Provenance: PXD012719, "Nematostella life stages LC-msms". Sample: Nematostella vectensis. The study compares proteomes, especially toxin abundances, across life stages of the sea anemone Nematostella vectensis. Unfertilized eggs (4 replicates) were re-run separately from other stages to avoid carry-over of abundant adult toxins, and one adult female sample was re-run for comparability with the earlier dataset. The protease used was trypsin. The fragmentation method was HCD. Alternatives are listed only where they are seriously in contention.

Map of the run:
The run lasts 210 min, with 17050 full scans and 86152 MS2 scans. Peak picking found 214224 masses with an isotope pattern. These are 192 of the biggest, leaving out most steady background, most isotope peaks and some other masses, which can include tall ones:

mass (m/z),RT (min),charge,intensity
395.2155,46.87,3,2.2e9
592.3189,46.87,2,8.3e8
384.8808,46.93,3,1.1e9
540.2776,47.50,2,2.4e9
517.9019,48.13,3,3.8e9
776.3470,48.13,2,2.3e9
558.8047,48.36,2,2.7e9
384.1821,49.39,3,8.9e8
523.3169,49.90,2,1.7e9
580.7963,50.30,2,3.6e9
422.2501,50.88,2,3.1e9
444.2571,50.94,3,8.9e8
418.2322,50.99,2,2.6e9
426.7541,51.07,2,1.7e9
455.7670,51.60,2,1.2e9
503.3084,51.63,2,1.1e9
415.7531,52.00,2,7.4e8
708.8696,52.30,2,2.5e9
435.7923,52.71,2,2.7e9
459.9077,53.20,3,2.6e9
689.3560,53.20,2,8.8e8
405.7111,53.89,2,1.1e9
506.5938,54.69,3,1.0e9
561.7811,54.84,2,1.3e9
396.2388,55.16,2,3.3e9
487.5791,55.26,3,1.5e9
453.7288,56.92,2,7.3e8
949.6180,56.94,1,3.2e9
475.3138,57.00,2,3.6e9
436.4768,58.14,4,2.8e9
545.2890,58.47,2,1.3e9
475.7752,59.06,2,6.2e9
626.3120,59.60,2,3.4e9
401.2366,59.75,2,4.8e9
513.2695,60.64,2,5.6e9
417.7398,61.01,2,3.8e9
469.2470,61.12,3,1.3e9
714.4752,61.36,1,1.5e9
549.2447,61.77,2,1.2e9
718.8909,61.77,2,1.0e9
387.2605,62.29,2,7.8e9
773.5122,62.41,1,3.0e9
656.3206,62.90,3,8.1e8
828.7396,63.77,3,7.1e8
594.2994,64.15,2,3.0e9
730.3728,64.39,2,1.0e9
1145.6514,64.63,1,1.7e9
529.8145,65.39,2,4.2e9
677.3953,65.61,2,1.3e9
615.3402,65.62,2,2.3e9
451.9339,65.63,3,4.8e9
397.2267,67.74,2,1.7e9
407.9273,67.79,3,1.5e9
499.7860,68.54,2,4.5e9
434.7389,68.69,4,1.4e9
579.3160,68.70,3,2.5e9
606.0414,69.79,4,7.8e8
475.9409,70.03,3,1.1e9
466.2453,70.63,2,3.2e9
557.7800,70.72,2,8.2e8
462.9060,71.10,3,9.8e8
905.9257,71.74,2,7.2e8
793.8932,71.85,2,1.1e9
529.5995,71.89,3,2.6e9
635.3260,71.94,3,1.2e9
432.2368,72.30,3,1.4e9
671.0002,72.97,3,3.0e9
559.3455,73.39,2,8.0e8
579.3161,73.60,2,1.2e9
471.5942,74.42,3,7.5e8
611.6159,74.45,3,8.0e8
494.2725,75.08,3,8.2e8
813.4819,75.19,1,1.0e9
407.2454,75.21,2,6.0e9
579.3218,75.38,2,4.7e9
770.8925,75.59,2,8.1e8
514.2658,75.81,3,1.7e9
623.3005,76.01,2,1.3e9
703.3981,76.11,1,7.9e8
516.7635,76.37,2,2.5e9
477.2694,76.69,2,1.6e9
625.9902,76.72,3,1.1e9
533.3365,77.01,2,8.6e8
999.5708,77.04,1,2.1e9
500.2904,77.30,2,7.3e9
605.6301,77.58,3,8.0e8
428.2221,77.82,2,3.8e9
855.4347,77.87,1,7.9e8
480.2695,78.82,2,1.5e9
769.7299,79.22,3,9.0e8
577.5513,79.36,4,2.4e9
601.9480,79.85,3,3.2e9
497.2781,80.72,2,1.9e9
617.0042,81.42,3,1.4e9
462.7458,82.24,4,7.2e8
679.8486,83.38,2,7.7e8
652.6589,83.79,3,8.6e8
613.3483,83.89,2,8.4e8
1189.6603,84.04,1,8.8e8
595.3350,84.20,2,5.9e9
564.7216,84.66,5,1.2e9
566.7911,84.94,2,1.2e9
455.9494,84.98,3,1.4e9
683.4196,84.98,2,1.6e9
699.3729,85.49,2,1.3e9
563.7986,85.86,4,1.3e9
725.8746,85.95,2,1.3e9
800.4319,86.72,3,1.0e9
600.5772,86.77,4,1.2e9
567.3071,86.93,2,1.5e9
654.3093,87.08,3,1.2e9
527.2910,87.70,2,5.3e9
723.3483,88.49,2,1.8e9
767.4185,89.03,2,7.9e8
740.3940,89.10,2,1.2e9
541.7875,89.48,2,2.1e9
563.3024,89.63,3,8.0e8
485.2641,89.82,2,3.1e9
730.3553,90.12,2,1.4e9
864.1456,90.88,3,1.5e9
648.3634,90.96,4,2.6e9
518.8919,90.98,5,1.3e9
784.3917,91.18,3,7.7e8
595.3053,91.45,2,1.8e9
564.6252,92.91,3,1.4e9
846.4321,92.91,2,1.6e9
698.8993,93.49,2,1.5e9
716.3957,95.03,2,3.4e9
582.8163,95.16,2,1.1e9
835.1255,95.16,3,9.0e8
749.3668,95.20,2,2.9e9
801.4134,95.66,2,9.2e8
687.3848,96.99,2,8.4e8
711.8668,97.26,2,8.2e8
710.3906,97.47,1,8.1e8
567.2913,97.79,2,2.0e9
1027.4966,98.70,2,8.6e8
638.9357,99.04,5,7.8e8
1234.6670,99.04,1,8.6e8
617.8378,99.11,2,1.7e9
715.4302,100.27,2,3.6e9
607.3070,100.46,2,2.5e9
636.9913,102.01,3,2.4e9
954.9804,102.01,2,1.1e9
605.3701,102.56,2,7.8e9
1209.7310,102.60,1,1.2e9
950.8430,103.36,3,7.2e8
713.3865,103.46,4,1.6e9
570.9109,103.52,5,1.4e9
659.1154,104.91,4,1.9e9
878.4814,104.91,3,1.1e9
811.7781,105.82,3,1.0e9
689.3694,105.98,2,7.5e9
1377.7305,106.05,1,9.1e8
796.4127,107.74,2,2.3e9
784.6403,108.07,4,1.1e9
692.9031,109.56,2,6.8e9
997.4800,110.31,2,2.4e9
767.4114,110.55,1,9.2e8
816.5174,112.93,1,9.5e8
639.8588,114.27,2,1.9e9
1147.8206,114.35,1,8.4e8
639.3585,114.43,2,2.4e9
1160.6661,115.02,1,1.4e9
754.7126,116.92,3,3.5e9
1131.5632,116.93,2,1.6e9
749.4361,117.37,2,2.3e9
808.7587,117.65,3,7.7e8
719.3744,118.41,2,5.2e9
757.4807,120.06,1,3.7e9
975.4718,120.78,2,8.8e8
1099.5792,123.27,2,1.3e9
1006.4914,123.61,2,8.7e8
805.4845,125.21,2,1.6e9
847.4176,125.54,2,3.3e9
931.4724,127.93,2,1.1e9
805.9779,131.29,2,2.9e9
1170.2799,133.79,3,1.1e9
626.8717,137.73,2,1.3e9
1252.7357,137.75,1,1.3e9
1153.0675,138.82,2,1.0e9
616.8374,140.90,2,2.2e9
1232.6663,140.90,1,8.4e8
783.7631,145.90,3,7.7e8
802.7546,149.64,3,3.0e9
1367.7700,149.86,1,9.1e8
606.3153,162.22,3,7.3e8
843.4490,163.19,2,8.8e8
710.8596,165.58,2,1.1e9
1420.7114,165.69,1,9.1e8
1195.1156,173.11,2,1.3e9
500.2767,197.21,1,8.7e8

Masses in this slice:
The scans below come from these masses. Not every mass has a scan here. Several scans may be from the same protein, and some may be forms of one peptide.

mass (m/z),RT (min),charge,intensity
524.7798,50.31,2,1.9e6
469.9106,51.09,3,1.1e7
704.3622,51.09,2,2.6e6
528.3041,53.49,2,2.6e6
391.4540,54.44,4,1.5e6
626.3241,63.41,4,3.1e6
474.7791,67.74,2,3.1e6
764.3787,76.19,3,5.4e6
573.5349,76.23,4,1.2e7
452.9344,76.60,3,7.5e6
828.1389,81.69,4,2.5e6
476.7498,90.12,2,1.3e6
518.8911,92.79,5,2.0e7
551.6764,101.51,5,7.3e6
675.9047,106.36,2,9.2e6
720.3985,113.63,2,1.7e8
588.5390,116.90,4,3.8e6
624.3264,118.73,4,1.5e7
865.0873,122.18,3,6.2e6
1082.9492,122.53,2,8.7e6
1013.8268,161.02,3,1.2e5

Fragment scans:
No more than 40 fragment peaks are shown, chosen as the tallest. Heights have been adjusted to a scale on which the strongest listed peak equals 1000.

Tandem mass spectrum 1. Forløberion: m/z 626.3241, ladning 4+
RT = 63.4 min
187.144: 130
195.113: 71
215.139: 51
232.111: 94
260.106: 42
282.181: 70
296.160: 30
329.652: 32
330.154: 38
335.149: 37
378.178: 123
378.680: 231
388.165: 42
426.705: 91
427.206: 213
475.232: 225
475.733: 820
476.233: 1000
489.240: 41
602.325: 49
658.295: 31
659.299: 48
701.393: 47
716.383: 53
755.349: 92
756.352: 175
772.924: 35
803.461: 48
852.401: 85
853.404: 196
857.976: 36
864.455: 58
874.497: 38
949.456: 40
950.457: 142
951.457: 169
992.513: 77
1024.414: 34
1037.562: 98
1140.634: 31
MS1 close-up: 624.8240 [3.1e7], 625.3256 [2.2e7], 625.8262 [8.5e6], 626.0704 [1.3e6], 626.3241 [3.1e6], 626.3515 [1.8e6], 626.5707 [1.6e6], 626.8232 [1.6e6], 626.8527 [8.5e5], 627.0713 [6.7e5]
Ions assigned: 716.383 = y12^2, 857.976 = y15^2, 772.924 = y13^2, 1140.634 = y10
Candidate: QAGAC[Carbamidomethyl]NNAGLIYQSGIEQTHIKK via the M+1 peak
Match confidence: 55%
Source protein: Beta-lactamase (NEMVEDRAFT_v1g246955, A7SRL2), if the peptide is right

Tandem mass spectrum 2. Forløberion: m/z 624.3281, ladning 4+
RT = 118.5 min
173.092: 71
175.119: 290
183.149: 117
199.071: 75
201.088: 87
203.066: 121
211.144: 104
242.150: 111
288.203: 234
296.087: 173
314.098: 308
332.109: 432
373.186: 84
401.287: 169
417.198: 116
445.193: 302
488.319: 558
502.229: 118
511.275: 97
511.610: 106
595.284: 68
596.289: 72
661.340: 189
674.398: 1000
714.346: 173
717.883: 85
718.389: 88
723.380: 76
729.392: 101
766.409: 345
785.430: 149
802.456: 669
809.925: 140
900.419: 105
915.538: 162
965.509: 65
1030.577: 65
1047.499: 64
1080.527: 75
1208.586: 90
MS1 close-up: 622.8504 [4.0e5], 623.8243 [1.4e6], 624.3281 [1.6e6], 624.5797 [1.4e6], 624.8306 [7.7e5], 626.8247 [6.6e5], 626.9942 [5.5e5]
Ions assigned: 766.409 = y12^2, 175.119 = y1, 661.340 = y10^2, 809.925 = y13^2, 502.229 = PFQE internal, 511.610 = y12^3 iso1, 211.144 = b2-NH3, 729.392 = b6, 511.275 = y12^3, 1208.586 = y9, 718.389 = y11^2 iso1, 717.883 = y11^2, 373.186 = PFQ internal, 723.380 = y5, 1080.527 = y8, 596.289 = y9-NH3^2, 595.284 = y4, 965.509 = y7
Candidate: KVPFQEFSPLLQDLEKEYQR
Match confidence: 99%
Source protein: EF-hand domain-containing protein (NEMVEDRAFT_v1g184535, A7S1I1)

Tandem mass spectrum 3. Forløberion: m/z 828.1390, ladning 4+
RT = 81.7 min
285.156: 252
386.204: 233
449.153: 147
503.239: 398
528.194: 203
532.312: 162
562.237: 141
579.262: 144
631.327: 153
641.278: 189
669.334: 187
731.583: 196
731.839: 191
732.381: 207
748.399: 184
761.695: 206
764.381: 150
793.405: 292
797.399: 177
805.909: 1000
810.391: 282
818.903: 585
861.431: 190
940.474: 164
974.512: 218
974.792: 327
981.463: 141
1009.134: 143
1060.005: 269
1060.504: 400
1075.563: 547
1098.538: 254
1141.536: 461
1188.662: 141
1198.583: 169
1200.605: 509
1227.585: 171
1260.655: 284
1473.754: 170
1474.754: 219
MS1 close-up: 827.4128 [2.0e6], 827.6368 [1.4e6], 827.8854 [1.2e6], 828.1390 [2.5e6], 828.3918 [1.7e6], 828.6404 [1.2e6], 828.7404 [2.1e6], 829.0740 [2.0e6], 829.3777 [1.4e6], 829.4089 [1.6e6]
Ions assigned: 1141.536 = y20^2, 1060.504 = y19^2 iso1, 503.239 = y4, 974.792 = y26^3, 1260.655 = y11, 1060.005 = y19^2, 285.156 = b3, 386.204 = b4, 732.381 = y6, 528.194 = PEDDA internal, 641.278 = PEDDAI internal, 631.327 = y5
Candidate: VGQTPEDDAIYGTGDVYHEPNAFVTKPAC[Carbamidomethyl]R via the M+2 peak
Match confidence: 90%
Source protein: Phosphoinositide phospholipase C (NEMVEDRAFT_v1g124290, A7SMY6)

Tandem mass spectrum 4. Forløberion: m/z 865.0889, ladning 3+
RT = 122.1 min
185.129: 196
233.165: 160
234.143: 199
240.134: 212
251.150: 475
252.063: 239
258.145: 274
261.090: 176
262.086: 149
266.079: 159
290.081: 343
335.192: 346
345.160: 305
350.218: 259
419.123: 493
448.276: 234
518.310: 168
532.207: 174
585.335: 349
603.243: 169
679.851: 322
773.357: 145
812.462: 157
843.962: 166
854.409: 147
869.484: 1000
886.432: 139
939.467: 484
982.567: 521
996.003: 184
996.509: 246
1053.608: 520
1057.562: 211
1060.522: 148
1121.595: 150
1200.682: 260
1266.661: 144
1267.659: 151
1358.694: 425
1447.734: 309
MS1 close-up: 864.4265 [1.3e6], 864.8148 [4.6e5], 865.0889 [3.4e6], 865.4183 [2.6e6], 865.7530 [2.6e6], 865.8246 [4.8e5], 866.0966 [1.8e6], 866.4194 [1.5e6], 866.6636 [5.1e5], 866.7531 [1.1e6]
Ions assigned: 869.484 = y8, 982.567 = y9, 1053.608 = y10, 419.123 = C[Carbamidomethyl]EE internal, 939.467 = y17^2, 251.150 = LH internal, 585.335 = y5, 335.192 = y3, 290.081 = C[Carbamidomethyl]E internal, 1447.734 = y13, 345.160 = b3, 1200.682 = y11, 996.509 = y18^2 iso1, 448.276 = y4, 234.143 = y2, 185.129 = b2, 996.003 = y18^2, 261.090 = ME internal, 532.207 = C[Carbamidomethyl]EEL internal, 603.243 = b5, 812.462 = y7, 262.086 = C[Carbamidomethyl]E-CO internal, 1060.522 = y19^2, 854.409 = y15^2, 773.357 = b7, 886.432 = b8
Candidate: LAC[Carbamidomethyl]EELGLMESC[Carbamidomethyl]FALGNLHLTSK
Match confidence: 99%
Source protein: Beta-lactamase (NEMVEDRAFT_v1g246955, A7SRL2)

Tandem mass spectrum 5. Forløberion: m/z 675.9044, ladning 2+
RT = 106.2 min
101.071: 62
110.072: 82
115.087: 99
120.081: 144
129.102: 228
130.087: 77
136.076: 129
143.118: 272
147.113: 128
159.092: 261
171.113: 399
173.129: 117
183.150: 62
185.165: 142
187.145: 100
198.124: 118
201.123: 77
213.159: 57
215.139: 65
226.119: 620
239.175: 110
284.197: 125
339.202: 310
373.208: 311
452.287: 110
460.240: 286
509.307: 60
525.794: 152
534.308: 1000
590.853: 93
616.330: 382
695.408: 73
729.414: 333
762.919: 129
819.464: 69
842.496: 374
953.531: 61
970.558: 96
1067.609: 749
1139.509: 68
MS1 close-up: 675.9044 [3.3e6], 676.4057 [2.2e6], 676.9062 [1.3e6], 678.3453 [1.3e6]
Ions assigned: 534.308 = y10^2, 1067.609 = y10, 226.119 = PQ internal, 171.113 = b2, 616.330 = y6, 842.496 = y8, 729.414 = y7, 373.208 = y3, 339.202 = LPQ internal, 460.240 = y4, 143.118 = a2, 129.102 = y1-H2O, 525.794 = y10-NH3^2, 147.113 = y1, 284.197 = b3, 198.124 = PQ-CO internal, 452.287 = LLPQ internal, 970.558 = y9, 590.853 = y11^2, 130.087 = y1-NH3, 101.071 = Q immonium, 953.531 = y9-NH3, 509.307 = b5
Candidate: GLLPQLLGVSPEK
Match confidence: 99%
Source protein: EF-hand domain-containing protein (NEMVEDRAFT_v1g184535, A7S1I1)

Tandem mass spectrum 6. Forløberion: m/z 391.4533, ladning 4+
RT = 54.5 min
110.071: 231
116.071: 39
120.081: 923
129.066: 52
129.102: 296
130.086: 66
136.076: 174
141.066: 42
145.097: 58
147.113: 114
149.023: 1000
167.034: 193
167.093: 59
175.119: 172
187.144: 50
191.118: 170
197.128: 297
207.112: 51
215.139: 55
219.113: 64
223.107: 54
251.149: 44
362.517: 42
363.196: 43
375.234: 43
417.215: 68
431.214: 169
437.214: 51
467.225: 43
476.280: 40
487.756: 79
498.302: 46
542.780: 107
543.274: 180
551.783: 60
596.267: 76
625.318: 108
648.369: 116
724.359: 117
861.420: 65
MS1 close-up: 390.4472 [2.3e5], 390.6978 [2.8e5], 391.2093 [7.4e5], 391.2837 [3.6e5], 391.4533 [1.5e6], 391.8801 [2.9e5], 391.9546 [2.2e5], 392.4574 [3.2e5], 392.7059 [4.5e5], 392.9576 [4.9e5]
Ions assigned: 120.081 = F immonium, 110.071 = H immonium, 543.274 = y8-NH3^2, 136.076 = Y immonium, 175.119 = y1, 191.118 = AF-CO internal, 431.214 = y6^2, 724.359 = y5, 625.318 = y9^2, 542.780 = y8-H2O^2, 487.756 = y7^2, 596.267 = y4, 417.215 = y9^3, 861.420 = y6, 219.113 = AF internal, 551.783 = y8^2, 215.139 = a2, 251.149 = IH internal, 467.225 = y3
Candidate: ELAFQIHKEYER
Match confidence: 99%
Source protein: RNA helicase (NEMVEDRAFT_v1g236766, A7RYW1)

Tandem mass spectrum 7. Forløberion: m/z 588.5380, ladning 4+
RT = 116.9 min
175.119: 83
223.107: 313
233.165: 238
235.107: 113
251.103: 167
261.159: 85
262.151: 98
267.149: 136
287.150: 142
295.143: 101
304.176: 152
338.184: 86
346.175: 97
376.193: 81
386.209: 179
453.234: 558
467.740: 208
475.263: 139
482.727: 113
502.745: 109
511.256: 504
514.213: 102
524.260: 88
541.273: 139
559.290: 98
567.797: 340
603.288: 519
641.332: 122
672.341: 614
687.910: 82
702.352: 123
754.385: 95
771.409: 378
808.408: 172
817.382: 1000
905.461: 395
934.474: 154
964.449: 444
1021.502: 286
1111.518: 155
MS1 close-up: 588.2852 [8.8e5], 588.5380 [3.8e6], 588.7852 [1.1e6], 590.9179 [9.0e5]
Ions assigned: none
Candidate: no reliable match

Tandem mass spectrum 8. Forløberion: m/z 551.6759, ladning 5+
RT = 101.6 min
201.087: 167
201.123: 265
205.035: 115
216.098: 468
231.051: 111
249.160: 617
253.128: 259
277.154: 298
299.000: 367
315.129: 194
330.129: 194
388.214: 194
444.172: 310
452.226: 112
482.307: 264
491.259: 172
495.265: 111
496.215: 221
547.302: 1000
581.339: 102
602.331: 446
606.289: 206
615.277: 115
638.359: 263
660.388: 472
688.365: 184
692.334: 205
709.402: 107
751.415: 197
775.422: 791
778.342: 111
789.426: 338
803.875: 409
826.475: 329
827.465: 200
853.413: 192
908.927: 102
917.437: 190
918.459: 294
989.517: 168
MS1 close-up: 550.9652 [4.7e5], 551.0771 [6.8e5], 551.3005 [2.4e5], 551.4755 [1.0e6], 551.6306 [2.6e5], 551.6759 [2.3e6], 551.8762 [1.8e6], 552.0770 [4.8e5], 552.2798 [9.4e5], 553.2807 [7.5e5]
Ions assigned: 803.875 = y12^2, 918.459 = precursor^3, 496.215 = b4, 692.334 = b6-H2O, 853.413 = y13^2, 917.437 = y14^2, 688.365 = b12^2, 452.226 = b8-NH3^2, 908.927 = y14-NH3^2
Candidate: THQEITPLQVDILYHLC[Carbamidomethyl]DMDRR via the M+1 peak
Match confidence: 60%
Source protein: EF-hand domain-containing protein (NEMVEDRAFT_v1g184535, A7S1I1), if the peptide is right

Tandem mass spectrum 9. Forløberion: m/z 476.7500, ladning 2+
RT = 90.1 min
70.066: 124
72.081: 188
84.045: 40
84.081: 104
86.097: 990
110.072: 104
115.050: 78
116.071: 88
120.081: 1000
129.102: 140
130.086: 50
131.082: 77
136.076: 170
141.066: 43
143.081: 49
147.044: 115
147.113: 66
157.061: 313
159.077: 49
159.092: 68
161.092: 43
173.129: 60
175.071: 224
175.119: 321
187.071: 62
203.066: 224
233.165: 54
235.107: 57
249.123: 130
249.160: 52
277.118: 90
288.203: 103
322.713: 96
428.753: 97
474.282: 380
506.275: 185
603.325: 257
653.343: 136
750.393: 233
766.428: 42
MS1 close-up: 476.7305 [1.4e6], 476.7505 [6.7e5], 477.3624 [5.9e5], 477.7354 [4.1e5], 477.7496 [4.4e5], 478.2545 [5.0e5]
Ions assigned: 120.081 = F immonium, 86.097 = L/I immonium, 175.119 = y1, 72.081 = V immonium, 506.275 = y4, 653.343 = y5, 249.123 = FT internal, 187.071 = b2, 159.077 = a2, 766.428 = y6
Candidate: ADLFTMVR
Match confidence: 99%
Source protein: Acetylserotonin O-methyltransferase (NEMVEDRAFT_v1g179511, A7RLU9)

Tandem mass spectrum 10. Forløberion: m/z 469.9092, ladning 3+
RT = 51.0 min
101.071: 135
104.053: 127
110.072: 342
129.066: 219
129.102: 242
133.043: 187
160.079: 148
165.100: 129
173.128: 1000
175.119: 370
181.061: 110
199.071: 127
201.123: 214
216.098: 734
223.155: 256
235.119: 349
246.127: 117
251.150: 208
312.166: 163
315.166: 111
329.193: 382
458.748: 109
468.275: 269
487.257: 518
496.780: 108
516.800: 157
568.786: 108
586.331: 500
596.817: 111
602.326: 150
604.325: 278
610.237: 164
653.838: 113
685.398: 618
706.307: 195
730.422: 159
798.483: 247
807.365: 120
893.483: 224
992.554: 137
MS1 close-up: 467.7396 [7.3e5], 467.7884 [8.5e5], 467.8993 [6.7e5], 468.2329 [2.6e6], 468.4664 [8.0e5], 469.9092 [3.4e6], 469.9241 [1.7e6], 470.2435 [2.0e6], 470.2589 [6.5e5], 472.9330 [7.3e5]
Ions assigned: 216.098 = b2, 685.398 = y7, 487.257 = y5, 586.331 = y6, 329.193 = y3, 175.119 = y1, 235.119 = PH internal, 110.072 = H immonium, 468.275 = y9^2, 223.155 = HI-CO internal, 798.483 = y8, 251.150 = HI internal, 133.043 = C(cam) immonium, 610.237 = b5, 312.166 = y3-NH3, 516.800 = y10^2, 165.100 = y3^2, 199.071 = b2-NH3, 653.838 = y12^2, 596.817 = y11^2
Candidate: TNC[Carbamidomethyl]PHIVVGTPGR
Match confidence: 99%
Source protein: RNA helicase (NEMVEDRAFT_v1g236766, A7RYW1)

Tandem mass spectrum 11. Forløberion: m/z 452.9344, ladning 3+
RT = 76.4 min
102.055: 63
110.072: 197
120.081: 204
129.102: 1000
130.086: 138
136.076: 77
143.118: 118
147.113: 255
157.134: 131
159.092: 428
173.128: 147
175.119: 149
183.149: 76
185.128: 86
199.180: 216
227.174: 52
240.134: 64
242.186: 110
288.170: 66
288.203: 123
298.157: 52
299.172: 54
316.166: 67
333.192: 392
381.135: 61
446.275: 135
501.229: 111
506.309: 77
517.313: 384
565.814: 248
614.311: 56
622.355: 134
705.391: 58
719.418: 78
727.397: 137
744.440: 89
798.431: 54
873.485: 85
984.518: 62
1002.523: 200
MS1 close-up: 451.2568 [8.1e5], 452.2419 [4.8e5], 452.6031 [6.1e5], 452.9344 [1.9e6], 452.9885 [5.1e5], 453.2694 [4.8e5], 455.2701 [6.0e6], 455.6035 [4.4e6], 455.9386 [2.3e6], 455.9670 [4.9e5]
Ions assigned: 129.102 = y1-H2O, 159.092 = W immonium, 333.192 = y2, 517.313 = y4, 147.113 = y1, 565.814 = y10^2, 199.180 = a2, 1002.523 = y9, 130.086 = y1-NH3, 727.397 = b7, 446.275 = y3, 622.355 = y11^2, 157.134 = IA-CO internal, 242.186 = LK internal, 744.440 = y7, 185.128 = IA internal, 873.485 = y8, 316.166 = y2-NH3, 102.055 = E immonium, 984.518 = y9-H2O, 299.172 = GGIA internal, 227.174 = b2
Candidate: ILKEEGGIALWK
Match confidence: 99%
Source protein: EF-hand domain-containing protein (NEMVEDRAFT_v1g184535, A7S1I1)

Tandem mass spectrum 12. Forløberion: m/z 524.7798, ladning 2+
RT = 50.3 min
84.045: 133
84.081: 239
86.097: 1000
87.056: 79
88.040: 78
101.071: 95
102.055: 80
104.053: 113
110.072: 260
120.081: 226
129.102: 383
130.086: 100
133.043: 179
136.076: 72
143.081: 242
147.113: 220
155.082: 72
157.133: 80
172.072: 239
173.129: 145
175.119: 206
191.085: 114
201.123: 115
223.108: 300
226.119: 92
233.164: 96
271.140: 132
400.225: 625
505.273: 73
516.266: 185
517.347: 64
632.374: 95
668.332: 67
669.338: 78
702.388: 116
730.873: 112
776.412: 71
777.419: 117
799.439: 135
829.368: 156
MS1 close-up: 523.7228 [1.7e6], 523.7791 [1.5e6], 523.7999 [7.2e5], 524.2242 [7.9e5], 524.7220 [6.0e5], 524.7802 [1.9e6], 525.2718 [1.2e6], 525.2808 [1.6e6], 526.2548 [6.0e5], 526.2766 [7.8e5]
Ions assigned: 120.081 = F immonium, 175.119 = y1, 516.266 = precursor-NH3^2, 84.045 = E-H2O immonium, 777.419 = y6, 101.071 = Q immonium, 102.055 = E immonium, 88.040 = D immonium
Candidate: RDVQEVFR
Match confidence: 90%
Source protein: RNA helicase (NEMVEDRAFT_v1g236766, A7RYW1)

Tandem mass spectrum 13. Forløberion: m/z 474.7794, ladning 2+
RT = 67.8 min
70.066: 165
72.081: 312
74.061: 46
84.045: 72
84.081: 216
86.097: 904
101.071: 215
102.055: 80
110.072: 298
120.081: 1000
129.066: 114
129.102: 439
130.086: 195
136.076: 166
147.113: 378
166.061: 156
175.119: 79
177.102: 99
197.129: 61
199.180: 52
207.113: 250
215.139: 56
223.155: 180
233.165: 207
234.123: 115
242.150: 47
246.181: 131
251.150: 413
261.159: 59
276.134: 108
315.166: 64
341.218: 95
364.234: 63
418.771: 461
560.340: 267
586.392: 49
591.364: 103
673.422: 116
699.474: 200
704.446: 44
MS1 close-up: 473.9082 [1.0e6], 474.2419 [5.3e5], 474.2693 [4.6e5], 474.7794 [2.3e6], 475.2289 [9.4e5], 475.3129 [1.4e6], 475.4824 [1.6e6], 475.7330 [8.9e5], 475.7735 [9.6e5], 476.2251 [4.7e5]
Ions assigned: 120.081 = F immonium, 86.097 = L/I immonium, 129.102 = y1-H2O, 147.113 = y1, 72.081 = V immonium, 560.340 = y5, 84.081 = K-NH3 immonium, 101.071 = a2, 233.165 = FI-CO internal, 130.086 = y1-NH3, 246.181 = y2, 673.422 = y6, 129.066 = b2, 276.134 = b3, 315.166 = TNV internal, 197.129 = IT-H2O internal, 261.159 = FI internal, 215.139 = IT internal, 74.061 = T immonium
Candidate: GAFITNVVK
Match confidence: 99%
Source protein: Phosphoinositide phospholipase C (NEMVEDRAFT_v1g124290, A7SMY6)
Probable second peptide in the scan: LHLQVIVK, charge 2, m/z 475.31; its peaks: 251.150 = b2, 364.234 = b3, 586.392 = y5, 591.364 = b5, 699.474 = y6, 704.446 = b6

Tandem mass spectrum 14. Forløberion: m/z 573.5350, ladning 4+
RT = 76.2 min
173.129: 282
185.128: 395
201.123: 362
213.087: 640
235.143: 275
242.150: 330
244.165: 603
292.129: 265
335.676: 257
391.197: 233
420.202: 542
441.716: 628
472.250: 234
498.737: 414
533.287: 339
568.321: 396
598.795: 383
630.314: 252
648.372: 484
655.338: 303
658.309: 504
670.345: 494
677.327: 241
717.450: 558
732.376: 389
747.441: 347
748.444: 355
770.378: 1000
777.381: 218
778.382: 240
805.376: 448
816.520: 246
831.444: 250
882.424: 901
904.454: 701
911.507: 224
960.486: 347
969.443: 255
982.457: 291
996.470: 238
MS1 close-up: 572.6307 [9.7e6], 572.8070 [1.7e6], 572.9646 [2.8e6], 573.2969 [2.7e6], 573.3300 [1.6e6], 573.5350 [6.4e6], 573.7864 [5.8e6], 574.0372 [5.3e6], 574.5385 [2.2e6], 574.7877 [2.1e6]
Ions assigned: 770.378 = b7, 882.424 = y8, 441.716 = y8^2, 420.202 = y4, 670.345 = y6, 498.737 = y9^2, 598.795 = y11^2, 533.287 = y5, 655.338 = y12^2, 982.457 = b9, 335.676 = y6^2, 996.470 = y9, 472.250 = b4
Candidate: SDLRPSNPDLSLNPDHIGGMR
Match confidence: 90%
Source protein: EF-hand domain-containing protein (NEMVEDRAFT_v1g184535, A7S1I1)

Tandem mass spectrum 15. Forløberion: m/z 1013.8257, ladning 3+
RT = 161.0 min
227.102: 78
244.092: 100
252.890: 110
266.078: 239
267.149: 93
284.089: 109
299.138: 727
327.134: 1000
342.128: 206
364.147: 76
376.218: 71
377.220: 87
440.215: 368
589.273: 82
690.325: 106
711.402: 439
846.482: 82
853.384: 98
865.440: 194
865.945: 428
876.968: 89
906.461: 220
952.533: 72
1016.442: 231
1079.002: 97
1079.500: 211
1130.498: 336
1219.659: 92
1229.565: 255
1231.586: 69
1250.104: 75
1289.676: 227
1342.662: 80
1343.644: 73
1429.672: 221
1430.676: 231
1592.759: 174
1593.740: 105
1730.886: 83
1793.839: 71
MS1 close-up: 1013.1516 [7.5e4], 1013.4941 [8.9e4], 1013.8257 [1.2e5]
Ions assigned: 327.134 = b2, 299.138 = a2, 440.215 = b3, 1130.498 = y9, 1229.565 = y10, 1016.442 = y8, 1430.676 = y12 iso1, 1429.672 = y12, 1592.759 = y13, 690.325 = y6, 244.092 = DQ internal, 853.384 = y7, 589.273 = y5, 1342.662 = y11
Candidate: YYLVDQVTFDSLYSLVNYYTSHSMK via the M+3 peak
Match confidence: 90%
Source protein: Phosphoinositide phospholipase C (NEMVEDRAFT_v1g124290, A7SMY6)

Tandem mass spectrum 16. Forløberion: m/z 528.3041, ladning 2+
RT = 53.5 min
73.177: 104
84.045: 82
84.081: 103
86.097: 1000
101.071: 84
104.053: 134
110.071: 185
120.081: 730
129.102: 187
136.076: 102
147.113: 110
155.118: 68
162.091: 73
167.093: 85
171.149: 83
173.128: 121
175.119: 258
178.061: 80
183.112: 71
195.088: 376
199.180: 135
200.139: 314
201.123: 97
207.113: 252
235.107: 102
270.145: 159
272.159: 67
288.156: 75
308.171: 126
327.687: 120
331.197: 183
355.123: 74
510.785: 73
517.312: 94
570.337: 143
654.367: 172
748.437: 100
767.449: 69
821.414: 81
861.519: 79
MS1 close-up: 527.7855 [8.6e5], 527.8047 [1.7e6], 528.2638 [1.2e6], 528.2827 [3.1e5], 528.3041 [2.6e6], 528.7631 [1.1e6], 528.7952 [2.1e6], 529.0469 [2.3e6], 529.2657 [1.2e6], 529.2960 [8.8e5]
Ions assigned: 86.097 = L/I immonium, 195.088 = b2, 175.119 = y1, 110.071 = H immonium, 308.171 = b3, 136.076 = Y immonium, 748.437 = y6, 167.093 = a2, 861.519 = y7
Candidate: GHLLTPYVR
Match confidence: 45%
Source protein: EF-hand domain-containing protein (NEMVEDRAFT_v1g184535, A7S1I1), if the peptide is right

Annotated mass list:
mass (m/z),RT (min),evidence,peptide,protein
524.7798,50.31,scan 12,RDVQEVFR,RNA helicase (A7RYW1)
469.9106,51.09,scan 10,TNC[Carbamidomethyl]PHIVVGTPGR,RNA helicase (A7RYW1)
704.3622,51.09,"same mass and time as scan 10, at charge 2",TNC[Carbamidomethyl]PHIVVGTPGR,RNA helicase (A7RYW1)
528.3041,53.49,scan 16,GHLLTPYVR (only a guess),"EF-hand domain-containing protein (A7S1I1), if the peptide is right"
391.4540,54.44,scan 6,ELAFQIHKEYER,RNA helicase (A7RYW1)
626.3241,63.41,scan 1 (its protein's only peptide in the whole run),QAGAC[Carbamidomethyl]NNAGLIYQSGIEQTHIKK via the M+1 peak (uncertain),"Beta-lactamase (A7SRL2), if the peptide is right (rests on one peptide)"
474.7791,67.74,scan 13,GAFITNVVK,Phosphoinositide phospholipase C (A7SMY6)
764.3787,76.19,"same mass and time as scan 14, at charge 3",SDLRPSNPDLSLNPDHIGGMR,EF-hand domain-containing protein (A7S1I1)
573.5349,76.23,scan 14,SDLRPSNPDLSLNPDHIGGMR,EF-hand domain-containing protein (A7S1I1)
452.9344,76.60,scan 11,ILKEEGGIALWK,EF-hand domain-containing protein (A7S1I1)
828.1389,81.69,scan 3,VGQTPEDDAIYGTGDVYHEPNAFVTKPAC[Carbamidomethyl]R via the M+2 peak,Phosphoinositide phospholipase C (A7SMY6)
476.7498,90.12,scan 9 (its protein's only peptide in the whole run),ADLFTMVR,Acetylserotonin O-methyltransferase (A7RLU9) (rests on one peptide)
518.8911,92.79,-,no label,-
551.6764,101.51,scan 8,THQEITPLQVDILYHLC[Carbamidomethyl]DMDRR via the M+1 peak (uncertain),"EF-hand domain-containing protein (A7S1I1), if the peptide is right"
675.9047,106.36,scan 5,GLLPQLLGVSPEK,EF-hand domain-containing protein (A7S1I1)
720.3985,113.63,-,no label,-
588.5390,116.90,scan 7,no label,-
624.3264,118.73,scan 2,KVPFQEFSPLLQDLEKEYQR,EF-hand domain-containing protein (A7S1I1)
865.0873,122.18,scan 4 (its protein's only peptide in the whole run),LAC[Carbamidomethyl]EELGLMESC[Carbamidomethyl]FALGNLHLTSK,Beta-lactamase (A7SRL2) (rests on one peptide)
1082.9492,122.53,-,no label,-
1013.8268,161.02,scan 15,YYLVDQVTFDSLYSLVNYYTSHSMK via the M+3 peak,Phosphoinositide phospholipase C (A7SMY6)

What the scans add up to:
- Scans 2, 5, 11 and 14: 4 peptides of EF-hand domain-containing protein (NEMVEDRAFT_v1g184535, A7S1I1). These scans cover residues 171-190, 409-421, 584-595 and 635-655 of its 694 residues. Scans 8 and 16 may belong here too.
- Scans 3, 13 and 15: 3 peptides of Phosphoinositide phospholipase C (NEMVEDRAFT_v1g124290, A7SMY6). These scans cover residues 69-93, 217-246 and 264-272 of its 659 residues.
- Scans 6, 10 and 12: 3 peptides of RNA helicase (NEMVEDRAFT_v1g236766, A7RYW1). These scans cover residues 126-137, 165-177 and 211-218 of its 429 residues.